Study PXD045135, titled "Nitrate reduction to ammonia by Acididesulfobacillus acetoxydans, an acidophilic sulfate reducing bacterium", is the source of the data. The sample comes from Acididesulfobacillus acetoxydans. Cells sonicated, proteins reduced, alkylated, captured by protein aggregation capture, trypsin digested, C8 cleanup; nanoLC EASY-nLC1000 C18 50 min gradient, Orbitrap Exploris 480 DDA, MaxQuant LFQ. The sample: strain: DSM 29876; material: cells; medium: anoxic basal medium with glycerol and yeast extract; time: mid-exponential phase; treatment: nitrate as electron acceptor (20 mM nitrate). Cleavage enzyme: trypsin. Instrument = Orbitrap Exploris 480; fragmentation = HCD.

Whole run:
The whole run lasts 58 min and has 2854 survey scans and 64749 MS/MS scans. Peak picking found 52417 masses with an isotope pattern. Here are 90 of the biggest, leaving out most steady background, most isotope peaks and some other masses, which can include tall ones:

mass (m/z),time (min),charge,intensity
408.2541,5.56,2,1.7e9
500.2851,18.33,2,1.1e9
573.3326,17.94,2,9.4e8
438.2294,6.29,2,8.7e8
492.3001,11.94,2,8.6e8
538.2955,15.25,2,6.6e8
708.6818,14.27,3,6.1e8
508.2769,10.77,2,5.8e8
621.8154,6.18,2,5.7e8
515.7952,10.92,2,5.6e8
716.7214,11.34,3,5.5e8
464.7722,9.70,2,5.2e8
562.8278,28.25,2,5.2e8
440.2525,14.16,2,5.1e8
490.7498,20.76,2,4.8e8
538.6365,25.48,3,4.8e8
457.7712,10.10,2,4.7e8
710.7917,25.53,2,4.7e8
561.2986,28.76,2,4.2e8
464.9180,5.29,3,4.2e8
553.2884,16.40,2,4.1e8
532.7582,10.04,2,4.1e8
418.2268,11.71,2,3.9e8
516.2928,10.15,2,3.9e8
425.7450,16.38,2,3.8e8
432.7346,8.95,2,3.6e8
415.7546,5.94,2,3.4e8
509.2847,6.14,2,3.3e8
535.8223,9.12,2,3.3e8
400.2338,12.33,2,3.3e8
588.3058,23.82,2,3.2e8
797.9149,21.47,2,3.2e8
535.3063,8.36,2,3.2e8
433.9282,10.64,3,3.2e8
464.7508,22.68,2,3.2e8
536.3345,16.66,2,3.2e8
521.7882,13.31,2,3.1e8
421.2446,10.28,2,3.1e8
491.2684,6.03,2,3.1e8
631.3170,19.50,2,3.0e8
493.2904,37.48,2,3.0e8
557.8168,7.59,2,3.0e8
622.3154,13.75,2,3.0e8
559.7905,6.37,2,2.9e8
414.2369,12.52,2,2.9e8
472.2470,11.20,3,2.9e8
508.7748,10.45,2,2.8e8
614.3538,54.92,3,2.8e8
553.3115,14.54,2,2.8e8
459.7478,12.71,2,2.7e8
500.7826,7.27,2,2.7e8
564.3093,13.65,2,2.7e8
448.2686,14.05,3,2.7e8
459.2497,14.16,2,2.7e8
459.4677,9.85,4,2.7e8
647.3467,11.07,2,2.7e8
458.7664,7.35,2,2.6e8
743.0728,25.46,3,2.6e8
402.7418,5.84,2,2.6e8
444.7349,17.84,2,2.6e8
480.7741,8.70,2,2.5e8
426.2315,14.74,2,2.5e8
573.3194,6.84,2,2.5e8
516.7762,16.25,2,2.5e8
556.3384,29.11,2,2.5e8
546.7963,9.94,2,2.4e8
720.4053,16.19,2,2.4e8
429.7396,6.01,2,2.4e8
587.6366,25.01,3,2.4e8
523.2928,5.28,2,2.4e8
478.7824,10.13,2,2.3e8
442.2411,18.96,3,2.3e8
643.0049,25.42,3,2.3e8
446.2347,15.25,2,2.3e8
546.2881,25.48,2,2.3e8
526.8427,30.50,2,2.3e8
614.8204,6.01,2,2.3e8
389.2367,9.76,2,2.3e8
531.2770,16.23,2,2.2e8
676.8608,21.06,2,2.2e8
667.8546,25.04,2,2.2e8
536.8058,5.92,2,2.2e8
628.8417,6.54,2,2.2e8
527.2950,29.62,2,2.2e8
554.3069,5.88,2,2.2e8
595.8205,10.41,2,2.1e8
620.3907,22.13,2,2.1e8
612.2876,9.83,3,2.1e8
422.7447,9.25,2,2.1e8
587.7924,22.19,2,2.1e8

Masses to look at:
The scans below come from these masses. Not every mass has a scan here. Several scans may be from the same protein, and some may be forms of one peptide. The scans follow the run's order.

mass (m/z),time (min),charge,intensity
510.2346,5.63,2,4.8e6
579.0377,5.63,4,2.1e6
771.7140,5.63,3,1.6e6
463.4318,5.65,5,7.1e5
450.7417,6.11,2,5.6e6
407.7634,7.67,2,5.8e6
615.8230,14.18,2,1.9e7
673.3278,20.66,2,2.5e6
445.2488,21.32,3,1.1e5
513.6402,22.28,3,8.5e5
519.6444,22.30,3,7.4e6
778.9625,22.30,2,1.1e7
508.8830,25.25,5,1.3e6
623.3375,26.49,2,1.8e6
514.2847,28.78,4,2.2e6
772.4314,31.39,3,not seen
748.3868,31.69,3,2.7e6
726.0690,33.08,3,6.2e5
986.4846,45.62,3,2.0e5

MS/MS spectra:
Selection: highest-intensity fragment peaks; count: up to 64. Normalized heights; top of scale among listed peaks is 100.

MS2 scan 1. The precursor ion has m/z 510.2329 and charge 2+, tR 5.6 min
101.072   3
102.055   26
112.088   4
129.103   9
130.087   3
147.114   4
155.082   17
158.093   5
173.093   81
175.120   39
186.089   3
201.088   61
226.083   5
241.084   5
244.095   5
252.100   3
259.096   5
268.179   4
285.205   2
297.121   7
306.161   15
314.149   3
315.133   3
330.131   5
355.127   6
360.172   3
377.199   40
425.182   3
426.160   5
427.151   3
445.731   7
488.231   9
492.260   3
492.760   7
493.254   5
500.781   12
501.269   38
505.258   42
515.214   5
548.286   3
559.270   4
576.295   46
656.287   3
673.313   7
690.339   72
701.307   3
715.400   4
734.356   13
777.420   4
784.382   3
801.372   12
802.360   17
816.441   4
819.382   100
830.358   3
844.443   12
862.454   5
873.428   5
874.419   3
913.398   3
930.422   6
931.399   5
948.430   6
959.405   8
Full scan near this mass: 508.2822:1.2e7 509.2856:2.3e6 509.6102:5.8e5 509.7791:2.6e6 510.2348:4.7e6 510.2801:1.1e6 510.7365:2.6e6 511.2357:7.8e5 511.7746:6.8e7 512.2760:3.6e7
Peaks accounted for: y_1 = 175.12, y_2 = 306.16, y_3 = 377.20, y_4 = 505.26, y_5 = 576.30, y_6 = 690.34, y_7 = 819.38, y_8 = 948.43, b_2 = 201.09, b_3 = 330.13, b_5 = 515.21, y_1-NH3 = 158.09, y_3-NH3 = 360.17, y_4-NH3 = 488.23, y_5-NH3 = 559.27, y_6-NH3 = 673.31, y_7-H2O = 801.37, y_7-NH3 = 802.36, y_8-H2O = 930.42, y_8-NH3 = 931.40, b_4-H2O = 426.16, b_4-NH3 = 427.15, a_2 = 173.09, internal NA = 186.09, internal EN-H2O = 226.08, internal EE-H2O = 241.08, internal EN = 244.10, internal EE = 259.10, internal ENA-H2O = 297.12, internal NAQ = 314.15, internal ENA = 315.13, immonium Q = 101.07, immonium E = 102.06, immonium R-NH3 = 112.09
Peptide: AEENAQAMR
Reliability: high
Further peaks fit a co-eluting peptide: KRGELMER/2 at m/z 509.78, with b_2 = 285.21, y_4 = 548.29, b_6 = 715.40, y_6 = 734.36, b_7 = 844.44

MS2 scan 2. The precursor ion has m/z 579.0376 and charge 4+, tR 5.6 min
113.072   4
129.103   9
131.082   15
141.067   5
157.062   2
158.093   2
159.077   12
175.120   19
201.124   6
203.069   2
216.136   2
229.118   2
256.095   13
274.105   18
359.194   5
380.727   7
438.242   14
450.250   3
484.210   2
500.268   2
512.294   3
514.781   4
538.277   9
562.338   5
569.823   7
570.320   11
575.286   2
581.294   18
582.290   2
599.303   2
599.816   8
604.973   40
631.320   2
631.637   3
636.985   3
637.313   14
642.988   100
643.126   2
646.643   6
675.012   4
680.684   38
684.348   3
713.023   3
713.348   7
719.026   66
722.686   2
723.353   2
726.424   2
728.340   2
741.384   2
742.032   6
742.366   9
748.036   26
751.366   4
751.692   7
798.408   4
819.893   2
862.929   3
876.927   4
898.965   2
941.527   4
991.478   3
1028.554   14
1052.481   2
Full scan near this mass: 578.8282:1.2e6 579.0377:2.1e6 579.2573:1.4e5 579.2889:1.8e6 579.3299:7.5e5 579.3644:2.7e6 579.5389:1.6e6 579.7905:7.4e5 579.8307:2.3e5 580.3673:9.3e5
Peaks accounted for: y_1 = 175.12, y_6++ = 380.73, y_7++ = 438.24, y_10++ = 599.82, y_13+++ = 500.27, y_14+++ = 538.28, y_15+++ = 581.29, y_16+++ = 604.97, y_17+++ = 642.99, y_18+++ = 680.68, y_19+++ = 719.03, y_20+++ = 748.04, b_2 = 159.08, b_3 = 274.11, y_1-NH3 = 158.09, y_13-NH3++ = 741.38, y_14-NH3++ = 798.41, y_15-NH3++ = 862.93, b_2-H2O = 141.07, b_3-H2O = 256.10, b_5-NH3 = 484.21, a_2 = 131.08, internal DL-CO = 201.12, internal SD = 203.07, internal DL = 229.12
Peptide: ASDLNAENSGRPPEDRETAKR
Reliability: high

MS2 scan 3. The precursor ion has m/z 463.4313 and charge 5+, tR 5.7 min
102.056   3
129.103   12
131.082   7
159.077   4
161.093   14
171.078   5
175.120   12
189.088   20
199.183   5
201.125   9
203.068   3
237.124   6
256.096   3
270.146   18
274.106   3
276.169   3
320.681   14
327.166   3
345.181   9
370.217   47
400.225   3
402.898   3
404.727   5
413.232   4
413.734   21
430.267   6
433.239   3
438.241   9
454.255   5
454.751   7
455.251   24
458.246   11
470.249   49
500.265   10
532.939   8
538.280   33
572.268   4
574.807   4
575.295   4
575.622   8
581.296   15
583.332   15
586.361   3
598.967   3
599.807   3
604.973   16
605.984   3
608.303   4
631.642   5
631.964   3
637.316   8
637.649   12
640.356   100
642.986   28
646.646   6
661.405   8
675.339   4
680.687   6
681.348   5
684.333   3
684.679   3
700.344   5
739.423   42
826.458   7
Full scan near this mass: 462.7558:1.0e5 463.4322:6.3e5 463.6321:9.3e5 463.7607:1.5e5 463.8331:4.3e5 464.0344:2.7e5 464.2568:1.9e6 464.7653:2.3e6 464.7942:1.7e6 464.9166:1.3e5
Same neutral mass as scan 2, in a different charge state and at about the same time. Recurring here: scan 2's y_7++, y_10++, y_13+++, y_14+++, y_15+++, y_16+++, y_17+++ and y_18+++.
Peaks accounted for: y_1 = 175.12, y_7++ = 438.24, y_10++ = 599.81, y_13+++ = 500.27, y_14+++ = 538.28, y_15+++ = 581.30, y_16+++ = 604.97, y_17+++ = 642.99, y_18+++ = 680.69, b_2 = 159.08, b_3 = 274.11, b_6 = 572.27, b_3-H2O = 256.10, a_2 = 131.08, immonium E = 102.06
Peptide: ASDLNAENSGRPPEDRETAKR
Reliability: high

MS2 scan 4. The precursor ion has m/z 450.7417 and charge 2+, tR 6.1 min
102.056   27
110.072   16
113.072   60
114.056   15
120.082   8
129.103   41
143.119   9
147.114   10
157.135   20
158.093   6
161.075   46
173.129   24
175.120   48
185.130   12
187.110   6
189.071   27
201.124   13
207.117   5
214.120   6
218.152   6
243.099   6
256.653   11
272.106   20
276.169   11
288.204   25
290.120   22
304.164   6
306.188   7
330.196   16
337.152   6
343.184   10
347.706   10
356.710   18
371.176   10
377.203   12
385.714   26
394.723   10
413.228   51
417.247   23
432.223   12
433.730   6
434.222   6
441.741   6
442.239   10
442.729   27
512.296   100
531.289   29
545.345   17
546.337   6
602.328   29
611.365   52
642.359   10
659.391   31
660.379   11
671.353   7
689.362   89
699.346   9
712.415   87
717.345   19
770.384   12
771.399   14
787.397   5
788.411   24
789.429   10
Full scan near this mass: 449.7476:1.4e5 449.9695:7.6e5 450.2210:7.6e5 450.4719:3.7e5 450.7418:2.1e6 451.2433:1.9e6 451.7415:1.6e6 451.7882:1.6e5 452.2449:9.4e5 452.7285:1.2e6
Peaks accounted for: y_1 = 175.12, y_2 = 276.17, y_3 = 413.23, y_4 = 512.30, y_4++ = 256.65, y_5 = 611.37, y_5++ = 306.19, y_6 = 712.42, y_6++ = 356.71, b_2 = 189.07, b_3 = 290.12, y_1-NH3 = 158.09, y_6-H2O++ = 347.71, b_3-H2O = 272.11, b_4-H2O = 371.18, a_2 = 161.08, p-H2O++ = 441.74, internal TV-CO = 173.13, internal TV = 201.12, immonium H = 110.07
Peptide: GMTVVHTR
Reliability: high

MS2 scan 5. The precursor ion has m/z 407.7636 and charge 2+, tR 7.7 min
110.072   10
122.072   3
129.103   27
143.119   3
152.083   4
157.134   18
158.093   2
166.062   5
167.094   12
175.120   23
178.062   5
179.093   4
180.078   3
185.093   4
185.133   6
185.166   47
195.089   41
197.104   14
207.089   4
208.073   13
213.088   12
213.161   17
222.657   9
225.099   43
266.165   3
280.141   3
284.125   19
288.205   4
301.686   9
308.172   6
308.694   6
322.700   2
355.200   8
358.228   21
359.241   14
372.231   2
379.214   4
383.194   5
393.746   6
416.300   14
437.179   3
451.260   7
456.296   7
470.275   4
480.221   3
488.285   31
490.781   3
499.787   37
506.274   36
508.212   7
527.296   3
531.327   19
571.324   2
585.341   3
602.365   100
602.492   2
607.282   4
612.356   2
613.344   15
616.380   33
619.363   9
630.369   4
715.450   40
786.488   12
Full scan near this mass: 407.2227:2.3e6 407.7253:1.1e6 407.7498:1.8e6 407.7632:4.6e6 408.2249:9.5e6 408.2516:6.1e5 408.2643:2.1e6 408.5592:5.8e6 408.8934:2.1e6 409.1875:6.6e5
Peaks accounted for: y_1 = 175.12, y_3 = 416.30, y_4 = 531.33, y_4++ = 266.17, y_5 = 602.37, y_5++ = 301.69, y_6 = 715.45, y_6++ = 358.23, b_2 = 213.16, y_1-NH3 = 158.09, y_5-NH3 = 585.34, a_2 = 185.17
Peptide: VLADIKR
Reliability: medium
Further peaks fit a co-eluting peptide: SHPDAVKEALR/3 at m/z 408.22, with b_2 = 225.10, y_2 = 288.21, y_3 = 359.24, b_4 = 437.18, y_4 = 488.29, b_6 = 607.28, y_5 = 616.38, y_7 = 786.49

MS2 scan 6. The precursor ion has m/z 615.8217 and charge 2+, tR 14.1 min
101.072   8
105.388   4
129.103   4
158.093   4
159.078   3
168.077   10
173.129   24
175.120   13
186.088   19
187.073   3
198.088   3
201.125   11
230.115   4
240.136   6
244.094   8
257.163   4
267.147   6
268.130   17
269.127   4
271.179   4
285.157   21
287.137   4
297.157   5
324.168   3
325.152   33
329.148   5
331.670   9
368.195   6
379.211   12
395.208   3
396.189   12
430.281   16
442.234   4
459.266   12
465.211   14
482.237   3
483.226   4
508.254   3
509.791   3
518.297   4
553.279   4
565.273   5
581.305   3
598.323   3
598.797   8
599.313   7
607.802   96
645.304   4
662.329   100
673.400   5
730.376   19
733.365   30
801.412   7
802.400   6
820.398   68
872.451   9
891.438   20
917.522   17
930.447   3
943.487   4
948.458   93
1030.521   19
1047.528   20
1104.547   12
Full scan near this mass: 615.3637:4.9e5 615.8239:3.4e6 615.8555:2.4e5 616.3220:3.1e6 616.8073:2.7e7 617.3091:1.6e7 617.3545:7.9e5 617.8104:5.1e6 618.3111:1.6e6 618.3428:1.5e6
Peaks accounted for: y_1 = 175.12, y_4 = 518.30, y_6 = 730.38, y_7 = 801.41, y_8 = 872.45, y_9 = 943.49, y_10 = 1030.52, b_2 = 201.13, b_7 = 598.32, y_1-NH3 = 158.09, y_2-NH3 = 287.14, a_2 = 173.13
Peptide: TVSAAAPDLTER
Reliability: fairly high
Further peaks fit a co-eluting peptide: QGVGASAPGEFGR/2 at m/z 616.81, with b_2 = 186.09, b_3 = 285.16, y_3 = 379.21, y_4 = 508.25, y_5 = 565.27, y_6 = 662.33, y_7 = 733.37, y_8 = 820.40, y_9 = 891.44, y_10 = 948.46, y_11 = 1047.53, y_12 = 1104.55

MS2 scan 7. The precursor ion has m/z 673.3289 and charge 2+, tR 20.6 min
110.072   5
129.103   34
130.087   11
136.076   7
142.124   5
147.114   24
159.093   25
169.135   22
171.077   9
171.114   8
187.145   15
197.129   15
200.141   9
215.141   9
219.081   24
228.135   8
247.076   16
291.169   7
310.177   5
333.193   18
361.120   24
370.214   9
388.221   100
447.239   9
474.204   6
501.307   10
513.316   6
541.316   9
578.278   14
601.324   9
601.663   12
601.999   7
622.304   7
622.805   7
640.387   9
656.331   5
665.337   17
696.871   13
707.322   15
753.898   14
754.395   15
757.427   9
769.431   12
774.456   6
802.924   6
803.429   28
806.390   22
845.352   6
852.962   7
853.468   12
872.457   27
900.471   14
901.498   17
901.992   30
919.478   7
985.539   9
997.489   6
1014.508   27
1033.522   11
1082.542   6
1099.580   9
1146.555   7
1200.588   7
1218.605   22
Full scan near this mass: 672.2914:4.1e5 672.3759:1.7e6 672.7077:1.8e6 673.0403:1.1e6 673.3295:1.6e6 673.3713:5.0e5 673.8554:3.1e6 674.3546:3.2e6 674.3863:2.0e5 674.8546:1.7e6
Peaks accounted for: y_1 = 147.11, y_3 = 291.17, y_4 = 388.22, y_5 = 501.31, y_7 = 757.43, y_8 = 872.46, y_9 = 985.54, y_10 = 1099.58, b_2 = 247.08, b_3 = 361.12, b_4 = 474.20, b_7 = 845.35, y_1-H2O = 129.10, y_1-NH3 = 130.09, y_4-H2O = 370.21, a_2 = 219.08
Peptide: DMNLDQQIPGSK
Reliability: high
Further peaks fit a co-eluting peptide: KGQNIVEMNWK/2 at m/z 673.85, with y_2 = 333.19, y_3 = 447.24, b_5 = 541.32, y_4 = 578.28, y_5 = 707.32, b_7 = 769.43, y_6 = 806.39, b_8 = 900.47, y_7 = 919.48, b_9 = 1014.51, y_8 = 1033.52, b_10 = 1200.59, y_10 = 1218.61

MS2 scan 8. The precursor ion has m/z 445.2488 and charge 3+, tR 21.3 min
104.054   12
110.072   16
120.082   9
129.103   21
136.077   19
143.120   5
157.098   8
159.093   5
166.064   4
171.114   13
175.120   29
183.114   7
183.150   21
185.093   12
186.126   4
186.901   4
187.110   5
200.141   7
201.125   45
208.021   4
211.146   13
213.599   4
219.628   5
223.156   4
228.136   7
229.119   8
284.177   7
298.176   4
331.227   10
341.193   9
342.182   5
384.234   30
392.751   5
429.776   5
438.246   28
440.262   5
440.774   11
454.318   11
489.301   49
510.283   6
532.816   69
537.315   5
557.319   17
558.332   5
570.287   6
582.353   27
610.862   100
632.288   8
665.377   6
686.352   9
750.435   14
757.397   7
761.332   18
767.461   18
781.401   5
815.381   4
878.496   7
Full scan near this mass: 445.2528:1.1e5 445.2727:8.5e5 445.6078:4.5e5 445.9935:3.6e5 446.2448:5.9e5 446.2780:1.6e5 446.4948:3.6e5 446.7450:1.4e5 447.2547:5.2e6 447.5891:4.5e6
Peaks accounted for: y_2 = 284.18, y_3 = 341.19, y_4 = 438.25, y_4++ = 219.63, y_5 = 537.32, y_6 = 665.38, y_8 = 878.50, b_2 = 229.12, b_5 = 570.29, y_1-H2O = 129.10, a_2 = 201.13, immonium H = 110.07
Peptide: DLNLNVQVPGHK
Reliability: high

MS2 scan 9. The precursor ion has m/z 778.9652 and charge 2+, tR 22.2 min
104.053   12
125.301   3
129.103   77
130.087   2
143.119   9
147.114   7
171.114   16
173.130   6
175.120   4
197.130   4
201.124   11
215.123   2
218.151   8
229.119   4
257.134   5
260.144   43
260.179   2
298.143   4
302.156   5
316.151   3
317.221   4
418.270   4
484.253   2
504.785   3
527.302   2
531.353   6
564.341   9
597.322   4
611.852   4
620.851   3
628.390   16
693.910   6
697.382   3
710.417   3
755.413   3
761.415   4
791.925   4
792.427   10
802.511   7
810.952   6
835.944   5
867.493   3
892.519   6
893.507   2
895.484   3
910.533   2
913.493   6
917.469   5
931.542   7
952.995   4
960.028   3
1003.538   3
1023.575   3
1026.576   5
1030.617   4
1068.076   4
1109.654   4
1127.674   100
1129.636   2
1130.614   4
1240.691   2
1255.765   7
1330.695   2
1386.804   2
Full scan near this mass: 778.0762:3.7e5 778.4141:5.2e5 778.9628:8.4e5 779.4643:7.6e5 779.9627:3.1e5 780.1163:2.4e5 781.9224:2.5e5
Peaks accounted for: y_1 = 147.11, y_2 = 218.15, y_3 = 317.22, y_4 = 418.27, y_5 = 531.35, y_8 = 802.51, y_9 = 931.54, y_10 = 1030.62, y_11 = 1127.67, y_11++ = 564.34, y_12 = 1255.77, y_12++ = 628.39, y_13 = 1386.80, y_13++ = 693.91, b_2 = 171.11, b_3 = 302.16, b_5 = 527.30, b_7 = 755.41, b_9 = 913.49, b_10 = 1026.58, b_12 = 1240.69, b_12++ = 620.85, y_1-H2O = 129.10, y_1-NH3 = 130.09, y_2-NH3 = 201.12, y_11-H2O = 1109.65, b_9-H2O = 895.48, b_10-H2O++ = 504.79, b_12-H2O++ = 611.85, b_14-NH3++ = 697.38, a_2 = 143.12, internal PV = 197.13, internal VE = 229.12, internal MK = 260.14, immonium M = 104.05
Peptide: AVMKPVEGTILTVAK
Reliability: high

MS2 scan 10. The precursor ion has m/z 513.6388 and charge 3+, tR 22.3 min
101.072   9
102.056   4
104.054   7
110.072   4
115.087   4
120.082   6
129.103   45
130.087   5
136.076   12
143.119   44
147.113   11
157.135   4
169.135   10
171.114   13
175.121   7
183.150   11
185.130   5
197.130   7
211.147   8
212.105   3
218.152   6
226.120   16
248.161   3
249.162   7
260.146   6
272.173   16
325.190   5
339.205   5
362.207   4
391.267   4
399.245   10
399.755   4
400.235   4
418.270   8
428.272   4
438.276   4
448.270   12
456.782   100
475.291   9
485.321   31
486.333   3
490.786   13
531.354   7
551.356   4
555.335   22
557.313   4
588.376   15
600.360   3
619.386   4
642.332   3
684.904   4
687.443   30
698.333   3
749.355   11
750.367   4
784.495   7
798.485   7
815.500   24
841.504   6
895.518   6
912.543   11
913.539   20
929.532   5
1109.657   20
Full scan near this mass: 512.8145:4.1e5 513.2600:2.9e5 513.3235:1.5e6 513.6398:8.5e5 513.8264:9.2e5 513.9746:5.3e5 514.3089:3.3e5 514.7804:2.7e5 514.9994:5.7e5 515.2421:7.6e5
Relative to scan 9, the neutral mass is about 18.02 Da lighter. Shared peaks include scan 9's b_2, y_1, y_2, y_4 and y_5. Shifted by that mass, divided by the ion's charge: that scan's y_8 to 784.50, y_9 to 913.54, y_11 to 1109.66, y_11++ to 555.34, y_12++ to 619.39.
Peaks accounted for: y_1 = 147.11, y_2 = 218.15, y_4 = 418.27, y_5 = 531.35, y_8 = 784.50, y_9 = 913.54, y_11 = 1109.66, y_11++ = 555.34, y_12++ = 619.39, y_13++ = 684.90, b_2 = 171.11, y_1-H2O = 129.10, y_1-NH3 = 130.09, y_9-H2O = 895.52, y_9-H2O++ = 448.27, a_2 = 143.12, immonium E = 102.06, immonium M = 104.05
Peptide: AVMKPVEGT(-h2o)ILTVAK
Reliability: medium
Close rivals: AVMKPVE(-h2o)GTILTVAK - very low
These differ only in where the modification sits.

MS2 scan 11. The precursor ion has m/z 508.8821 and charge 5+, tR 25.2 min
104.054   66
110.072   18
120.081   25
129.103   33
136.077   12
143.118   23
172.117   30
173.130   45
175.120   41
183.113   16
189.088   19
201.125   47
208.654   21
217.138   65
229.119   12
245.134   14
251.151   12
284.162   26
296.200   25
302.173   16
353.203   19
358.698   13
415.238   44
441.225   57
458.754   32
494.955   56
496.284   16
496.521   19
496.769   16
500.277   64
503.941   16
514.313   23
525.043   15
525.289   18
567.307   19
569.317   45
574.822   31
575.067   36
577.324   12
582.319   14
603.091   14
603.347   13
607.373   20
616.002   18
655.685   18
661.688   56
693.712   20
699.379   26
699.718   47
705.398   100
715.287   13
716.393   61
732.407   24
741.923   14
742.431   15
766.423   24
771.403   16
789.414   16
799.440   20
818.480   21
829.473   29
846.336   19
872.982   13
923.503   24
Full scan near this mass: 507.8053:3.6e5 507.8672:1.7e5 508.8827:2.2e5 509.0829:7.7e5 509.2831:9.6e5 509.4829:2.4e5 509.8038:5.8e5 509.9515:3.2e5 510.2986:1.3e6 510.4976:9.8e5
Peaks accounted for: y_1 = 175.12, y_3++ = 208.65, y_10++ = 607.37, y_13++ = 741.92, y_13+++ = 494.96, y_14++ = 799.44, y_15++ = 872.98, y_15+++ = 582.32, y_16++ = 923.50, y_16+++ = 616.00, y_17+++ = 661.69, y_18+++ = 699.38, y_19+++ = 732.41, b_2 = 245.13, b_21+++ = 789.41, a_2 = 217.14, immonium M = 104.05, immonium H = 110.07, immonium F = 120.08, y_18+++ 13C = 699.72, y_13++ 13C = 742.43
Peptide: MLTVIHTFDGPDKDRVLADIKR
Reliability: high

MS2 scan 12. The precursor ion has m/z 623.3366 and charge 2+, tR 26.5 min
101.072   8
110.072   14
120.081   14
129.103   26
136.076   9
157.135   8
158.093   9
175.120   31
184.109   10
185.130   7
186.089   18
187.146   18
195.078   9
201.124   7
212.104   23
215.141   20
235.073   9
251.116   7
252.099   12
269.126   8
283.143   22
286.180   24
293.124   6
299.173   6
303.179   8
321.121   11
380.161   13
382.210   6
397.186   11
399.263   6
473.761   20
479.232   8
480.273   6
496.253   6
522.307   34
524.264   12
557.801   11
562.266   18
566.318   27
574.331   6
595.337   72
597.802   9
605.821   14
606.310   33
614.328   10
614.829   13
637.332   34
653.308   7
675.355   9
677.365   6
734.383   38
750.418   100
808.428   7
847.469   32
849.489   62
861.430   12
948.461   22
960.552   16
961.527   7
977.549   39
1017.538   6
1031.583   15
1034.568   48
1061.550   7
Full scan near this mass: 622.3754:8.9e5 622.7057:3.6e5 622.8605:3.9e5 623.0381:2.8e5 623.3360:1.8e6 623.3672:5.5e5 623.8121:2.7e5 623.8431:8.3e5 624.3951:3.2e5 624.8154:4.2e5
Peaks accounted for: y_1 = 175.12, y_4 = 522.31, y_5 = 637.33, y_6 = 750.42, y_7 = 849.49, y_8 = 977.55, y_9 = 1034.57, y_10++ = 566.32, b_2 = 212.10, b_3 = 269.13, b_4 = 397.19, b_5 = 496.25, y_1-NH3 = 158.09, y_8-H2O++ = 480.27, y_9-NH3 = 1017.54, y_10-NH3++ = 557.80, b_2-NH3 = 195.08, b_3-H2O = 251.12, b_3-NH3 = 252.10, b_4-NH3 = 380.16, b_5-NH3 = 479.23, a_2 = 184.11, p-H2O++ = 614.33, p-NH3++ = 614.83, internal AL-CO = 157.14, internal AL = 185.13, internal GQ = 186.09, internal PGQ = 283.14, internal PGQV = 382.21, immonium Q = 101.07, immonium Y = 136.08
Peptide: NPGQVLDYALR
Reliability: high
Further peaks fit a co-eluting peptide: TLAILGSTGSIGR/2 at m/z 623.37, with b_2 = 215.14, b_3 = 286.18, b_4 = 399.26, y_7 = 677.37, y_8 = 734.38, y_9 = 847.47, y_10 = 960.55

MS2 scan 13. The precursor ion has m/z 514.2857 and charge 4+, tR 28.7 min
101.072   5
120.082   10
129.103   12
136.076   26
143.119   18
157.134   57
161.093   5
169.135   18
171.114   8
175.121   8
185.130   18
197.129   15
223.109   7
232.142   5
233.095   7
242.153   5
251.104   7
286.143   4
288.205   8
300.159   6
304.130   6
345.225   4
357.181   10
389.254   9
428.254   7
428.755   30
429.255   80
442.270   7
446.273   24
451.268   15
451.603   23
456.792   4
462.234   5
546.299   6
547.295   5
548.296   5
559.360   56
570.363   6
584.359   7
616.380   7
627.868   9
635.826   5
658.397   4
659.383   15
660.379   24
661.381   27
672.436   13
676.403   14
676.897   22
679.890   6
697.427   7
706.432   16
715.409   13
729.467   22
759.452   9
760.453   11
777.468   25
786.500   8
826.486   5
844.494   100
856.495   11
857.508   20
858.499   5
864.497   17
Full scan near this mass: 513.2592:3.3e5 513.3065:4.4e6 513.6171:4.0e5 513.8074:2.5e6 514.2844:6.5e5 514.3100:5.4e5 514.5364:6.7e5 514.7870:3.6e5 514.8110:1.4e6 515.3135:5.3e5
Peaks accounted for: y_1 = 175.12, y_2 = 288.21, y_3 = 389.25, y_5 = 616.38, b_2 = 171.11, b_9++ = 462.23, b_12++ = 635.83, a_2 = 143.12, immonium F = 120.08
Peptide: LGSDGKLHDIFSPANLTIR
Reliability: fairly high
Further peaks fit a co-eluting peptide: AIDGLLTIGR/2 at m/z 514.81, with b_2 = 185.13, y_2 = 232.14, b_3 = 300.16, y_3 = 345.23, b_4 = 357.18, y_4 = 446.27, y_5 = 559.36, y_7 = 729.47, y_8 = 844.49

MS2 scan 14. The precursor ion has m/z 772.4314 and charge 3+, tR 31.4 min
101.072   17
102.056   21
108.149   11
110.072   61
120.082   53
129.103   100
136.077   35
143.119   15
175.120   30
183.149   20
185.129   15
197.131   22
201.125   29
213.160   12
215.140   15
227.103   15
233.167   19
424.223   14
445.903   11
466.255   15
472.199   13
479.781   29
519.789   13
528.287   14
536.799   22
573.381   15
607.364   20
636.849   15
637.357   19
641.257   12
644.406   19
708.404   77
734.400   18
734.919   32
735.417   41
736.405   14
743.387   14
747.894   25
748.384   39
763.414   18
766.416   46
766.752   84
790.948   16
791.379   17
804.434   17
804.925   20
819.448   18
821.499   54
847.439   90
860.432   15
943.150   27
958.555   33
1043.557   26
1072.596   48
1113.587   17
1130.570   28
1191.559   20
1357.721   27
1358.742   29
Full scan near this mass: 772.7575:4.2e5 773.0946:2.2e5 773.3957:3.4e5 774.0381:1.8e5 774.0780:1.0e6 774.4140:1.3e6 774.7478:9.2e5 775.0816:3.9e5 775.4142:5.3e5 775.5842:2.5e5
Peaks accounted for: y_1 = 175.12, y_5 = 607.36, y_6 = 708.40, y_7 = 821.50, y_8 = 958.56, y_8++ = 479.78, y_9 = 1072.60, y_9++ = 536.80, y_13++ = 734.92, b_4 = 528.29, b_7 = 847.44, b_7++ = 424.22, b_9 = 1043.56, b_12 = 1357.72, b_13++ = 747.89, b_14++ = 804.43, p-H2O+++ = 766.42, p-NH3+++ = 766.75, internal VP = 197.13, internal SI = 201.13, internal LV = 213.16, internal LT = 215.14, immonium E = 102.06, immonium H = 110.07, immonium Y = 136.08, y_13++ 13C = 735.42
Peptide: LREEYGVPVSINHLTYGLVR
Reliability: high

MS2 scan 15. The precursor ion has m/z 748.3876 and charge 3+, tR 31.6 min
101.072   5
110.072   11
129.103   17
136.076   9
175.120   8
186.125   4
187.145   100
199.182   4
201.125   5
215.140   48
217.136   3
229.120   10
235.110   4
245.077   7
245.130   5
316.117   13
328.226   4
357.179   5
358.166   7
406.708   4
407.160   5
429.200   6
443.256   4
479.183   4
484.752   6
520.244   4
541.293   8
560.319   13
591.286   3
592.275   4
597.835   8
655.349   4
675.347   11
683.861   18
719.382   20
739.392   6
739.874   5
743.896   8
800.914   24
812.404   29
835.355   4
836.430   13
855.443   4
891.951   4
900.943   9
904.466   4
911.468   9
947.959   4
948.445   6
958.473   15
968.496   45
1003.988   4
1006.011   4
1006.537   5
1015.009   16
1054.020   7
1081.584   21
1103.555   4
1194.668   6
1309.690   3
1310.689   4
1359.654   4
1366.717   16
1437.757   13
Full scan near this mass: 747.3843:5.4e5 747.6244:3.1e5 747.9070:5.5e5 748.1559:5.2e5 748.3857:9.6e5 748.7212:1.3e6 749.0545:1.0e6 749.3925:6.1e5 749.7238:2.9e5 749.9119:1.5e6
Peaks accounted for: y_1 = 175.12, y_5 = 560.32, y_6 = 675.35, y_7 = 812.40, y_7++ = 406.71, y_8 = 911.47, y_9 = 968.50, y_9++ = 484.75, y_10 = 1081.58, y_10++ = 541.29, y_11 = 1194.67, y_11++ = 597.84, y_12 = 1309.69, y_12++ = 655.35, y_13 = 1366.72, y_13++ = 683.86, y_14 = 1437.76, y_14++ = 719.38, y_15++ = 800.91, y_16++ = 836.43, y_17++ = 900.94, y_18++ = 958.47, y_19++ = 1015.01, b_2 = 215.14, b_3 = 328.23, b_4 = 443.26, y_3-H2O++ = 186.13, y_17-H2O++ = 891.95, y_19-H2O++ = 1006.01, a_2 = 187.15, internal LD-CO = 201.13, internal LD = 229.12, internal AY = 235.11, internal DE = 245.08, internal DEA = 316.12, internal AGDI = 357.18, internal LDE = 358.17, internal YAGD = 407.16, internal LDEA = 429.20, internal DEAY = 479.18, immonium H = 110.07, immonium Y = 136.08, y_12 13C = 1310.69
Peptide: TILDEAYAGDIIGVHDNGTLR
Reliability: high

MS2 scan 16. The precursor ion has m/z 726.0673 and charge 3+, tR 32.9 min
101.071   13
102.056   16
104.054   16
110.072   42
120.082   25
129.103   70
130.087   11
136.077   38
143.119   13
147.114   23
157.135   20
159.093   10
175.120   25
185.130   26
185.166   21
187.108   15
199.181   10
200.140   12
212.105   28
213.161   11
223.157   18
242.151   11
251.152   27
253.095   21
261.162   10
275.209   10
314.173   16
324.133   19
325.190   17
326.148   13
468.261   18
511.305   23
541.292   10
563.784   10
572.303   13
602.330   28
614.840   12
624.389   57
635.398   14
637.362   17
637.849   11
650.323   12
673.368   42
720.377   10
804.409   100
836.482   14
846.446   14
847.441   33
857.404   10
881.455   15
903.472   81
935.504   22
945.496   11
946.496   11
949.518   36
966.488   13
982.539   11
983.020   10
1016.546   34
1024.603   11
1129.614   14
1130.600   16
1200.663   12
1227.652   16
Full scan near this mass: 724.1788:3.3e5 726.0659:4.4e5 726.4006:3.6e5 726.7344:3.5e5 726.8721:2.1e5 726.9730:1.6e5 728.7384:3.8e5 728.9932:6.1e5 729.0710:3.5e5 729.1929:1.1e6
Peaks accounted for: y_1 = 175.12, y_5 = 602.33, y_6 = 673.37, y_7 = 804.41, y_8 = 903.47, y_9 = 1016.55, y_10 = 1130.60, y_11 = 1227.65, b_2 = 251.15, b_4 = 511.31, b_5 = 624.39, b_8 = 949.52, b_11++ = 637.36, y_16-NH3++ = 881.46, b_10-NH3++ = 572.30, a_2 = 223.16, p-NH3+++ = 720.38, internal IV-CO = 185.17, internal PN = 212.11, internal IV = 213.16, internal IF = 261.16, internal LPN = 325.19, internal PNN = 326.15, immonium Q = 101.07, immonium E = 102.06, immonium M = 104.05, immonium H = 110.07, immonium F = 120.08
Peptide: HIFILPNNPNIVMAAEQVR
Reliability: high

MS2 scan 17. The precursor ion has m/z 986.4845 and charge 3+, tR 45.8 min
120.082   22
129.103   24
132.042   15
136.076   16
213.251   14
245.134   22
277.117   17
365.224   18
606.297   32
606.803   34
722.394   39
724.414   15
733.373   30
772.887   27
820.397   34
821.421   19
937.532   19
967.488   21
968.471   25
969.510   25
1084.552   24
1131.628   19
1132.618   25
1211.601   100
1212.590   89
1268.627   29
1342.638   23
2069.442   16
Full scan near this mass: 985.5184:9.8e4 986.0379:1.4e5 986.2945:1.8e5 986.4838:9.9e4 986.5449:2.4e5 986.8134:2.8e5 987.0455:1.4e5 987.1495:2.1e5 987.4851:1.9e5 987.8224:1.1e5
Peaks accounted for: y_6 = 733.37, y_7 = 820.40, y_8 = 967.49, y_10 = 1211.60, y_10++ = 606.30, y_11 = 1342.64, b_9 = 969.51, b_12 = 1268.63, b_14++ = 772.89, immonium F = 120.08, y_10++ 13C = 606.80
Peptide: IGDVLAERDGLEFEAMPFFSPENFAR
Reliability: fairly high

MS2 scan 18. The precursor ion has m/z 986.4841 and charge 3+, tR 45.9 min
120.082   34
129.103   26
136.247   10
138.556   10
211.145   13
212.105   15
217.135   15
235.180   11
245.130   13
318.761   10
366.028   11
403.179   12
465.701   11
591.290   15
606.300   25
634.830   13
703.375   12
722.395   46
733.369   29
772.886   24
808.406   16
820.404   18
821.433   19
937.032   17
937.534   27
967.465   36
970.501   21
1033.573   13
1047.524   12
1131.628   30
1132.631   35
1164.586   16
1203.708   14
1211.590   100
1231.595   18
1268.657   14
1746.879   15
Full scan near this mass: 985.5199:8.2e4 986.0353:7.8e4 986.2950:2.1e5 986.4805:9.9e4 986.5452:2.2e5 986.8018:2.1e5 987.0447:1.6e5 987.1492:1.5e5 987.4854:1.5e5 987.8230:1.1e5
The same precursor as scan 17 and at about the same time. Recurring here: scan 17's b_14++, y_6, y_7, y_10 and y_10++.
Peaks accounted for: y_6 = 733.37, y_7 = 820.40, y_8 = 967.47, y_10 = 1211.59, y_10++ = 606.30, b_12 = 1268.66, b_12++ = 634.83, b_14++ = 772.89, b_15++ = 808.41, immonium F = 120.08
Peptide: IGDVLAERDGLEFEAMPFFSPENFAR
Reliability: fairly high

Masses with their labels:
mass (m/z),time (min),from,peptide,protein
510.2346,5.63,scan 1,AEENAQAMR,DAK2 domain fusion protein YloV (A0A8S0Y449)
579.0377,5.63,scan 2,ASDLNAENSGRPPEDRETAKR,prfC
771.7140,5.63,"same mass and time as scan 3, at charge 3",ASDLNAENSGRPPEDRETAKR,prfC
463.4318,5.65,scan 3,ASDLNAENSGRPPEDRETAKR,prfC
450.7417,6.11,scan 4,GMTVVHTR,prfC
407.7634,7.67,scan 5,VLADIKR (uncertain),"Antibiotic biosynthesis monooxygenase (A0A8S0WFM0), if the peptide is right"
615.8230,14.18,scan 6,TVSAAAPDLTER,DAK2 domain fusion protein YloV (A0A8S0Y449)
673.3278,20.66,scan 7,DMNLDQQIPGSK,Cupredoxin (A0A8S0W7A7)
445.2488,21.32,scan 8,DLNLNVQVPGHK,Cupredoxin (A0A8S0W7A7)
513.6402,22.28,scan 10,AVMKPVEGT(-h2o)ILTVAK (site uncertain),DAK2 domain fusion protein YloV (A0A8S0Y449)
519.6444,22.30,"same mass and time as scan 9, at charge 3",AVMKPVEGTILTVAK,DAK2 domain fusion protein YloV (A0A8S0Y449)
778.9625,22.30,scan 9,AVMKPVEGTILTVAK,DAK2 domain fusion protein YloV (A0A8S0Y449)
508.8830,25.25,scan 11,MLTVIHTFDGPDKDRVLADIKR,Antibiotic biosynthesis monooxygenase (A0A8S0WFM0)
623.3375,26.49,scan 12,NPGQVLDYALR,DAK2 domain fusion protein YloV (A0A8S0Y449)
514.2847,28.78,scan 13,LGSDGKLHDIFSPANLTIR,Cupredoxin (A0A8S0W7A7)
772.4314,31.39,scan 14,LREEYGVPVSINHLTYGLVR,prfC
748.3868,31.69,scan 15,TILDEAYAGDIIGVHDNGTLR,prfC
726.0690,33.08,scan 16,HIFILPNNPNIVMAAEQVR,DAK2 domain fusion protein YloV (A0A8S0Y449)
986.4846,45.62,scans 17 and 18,IGDVLAERDGLEFEAMPFFSPENFAR,prfC

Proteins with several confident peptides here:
- Scans 1, 6, 9, 10, 12 and 16: 5 peptides of DAK2 domain fusion protein YloV (DEACI_0846, A0A8S0Y449). These scans cover residues 131-145, 221-232, 295-305, 439-457 and 489-497 of its 607 residues.
- Scans 2, 3, 4, 14, 15, 17 and 18: 5 peptides of Peptide chain release factor 3 (prfC, A0A8S0Y386). These scans cover residues 3-23, 349-356, 375-421 and 476-495 of its 552 residues.
- Scans 7, 8 and 13: 3 peptides of Cupredoxin (DEACI_1112, A0A8S0W7A7). These scans cover residues 103-114, 191-209 and 231-242 of its 300 residues.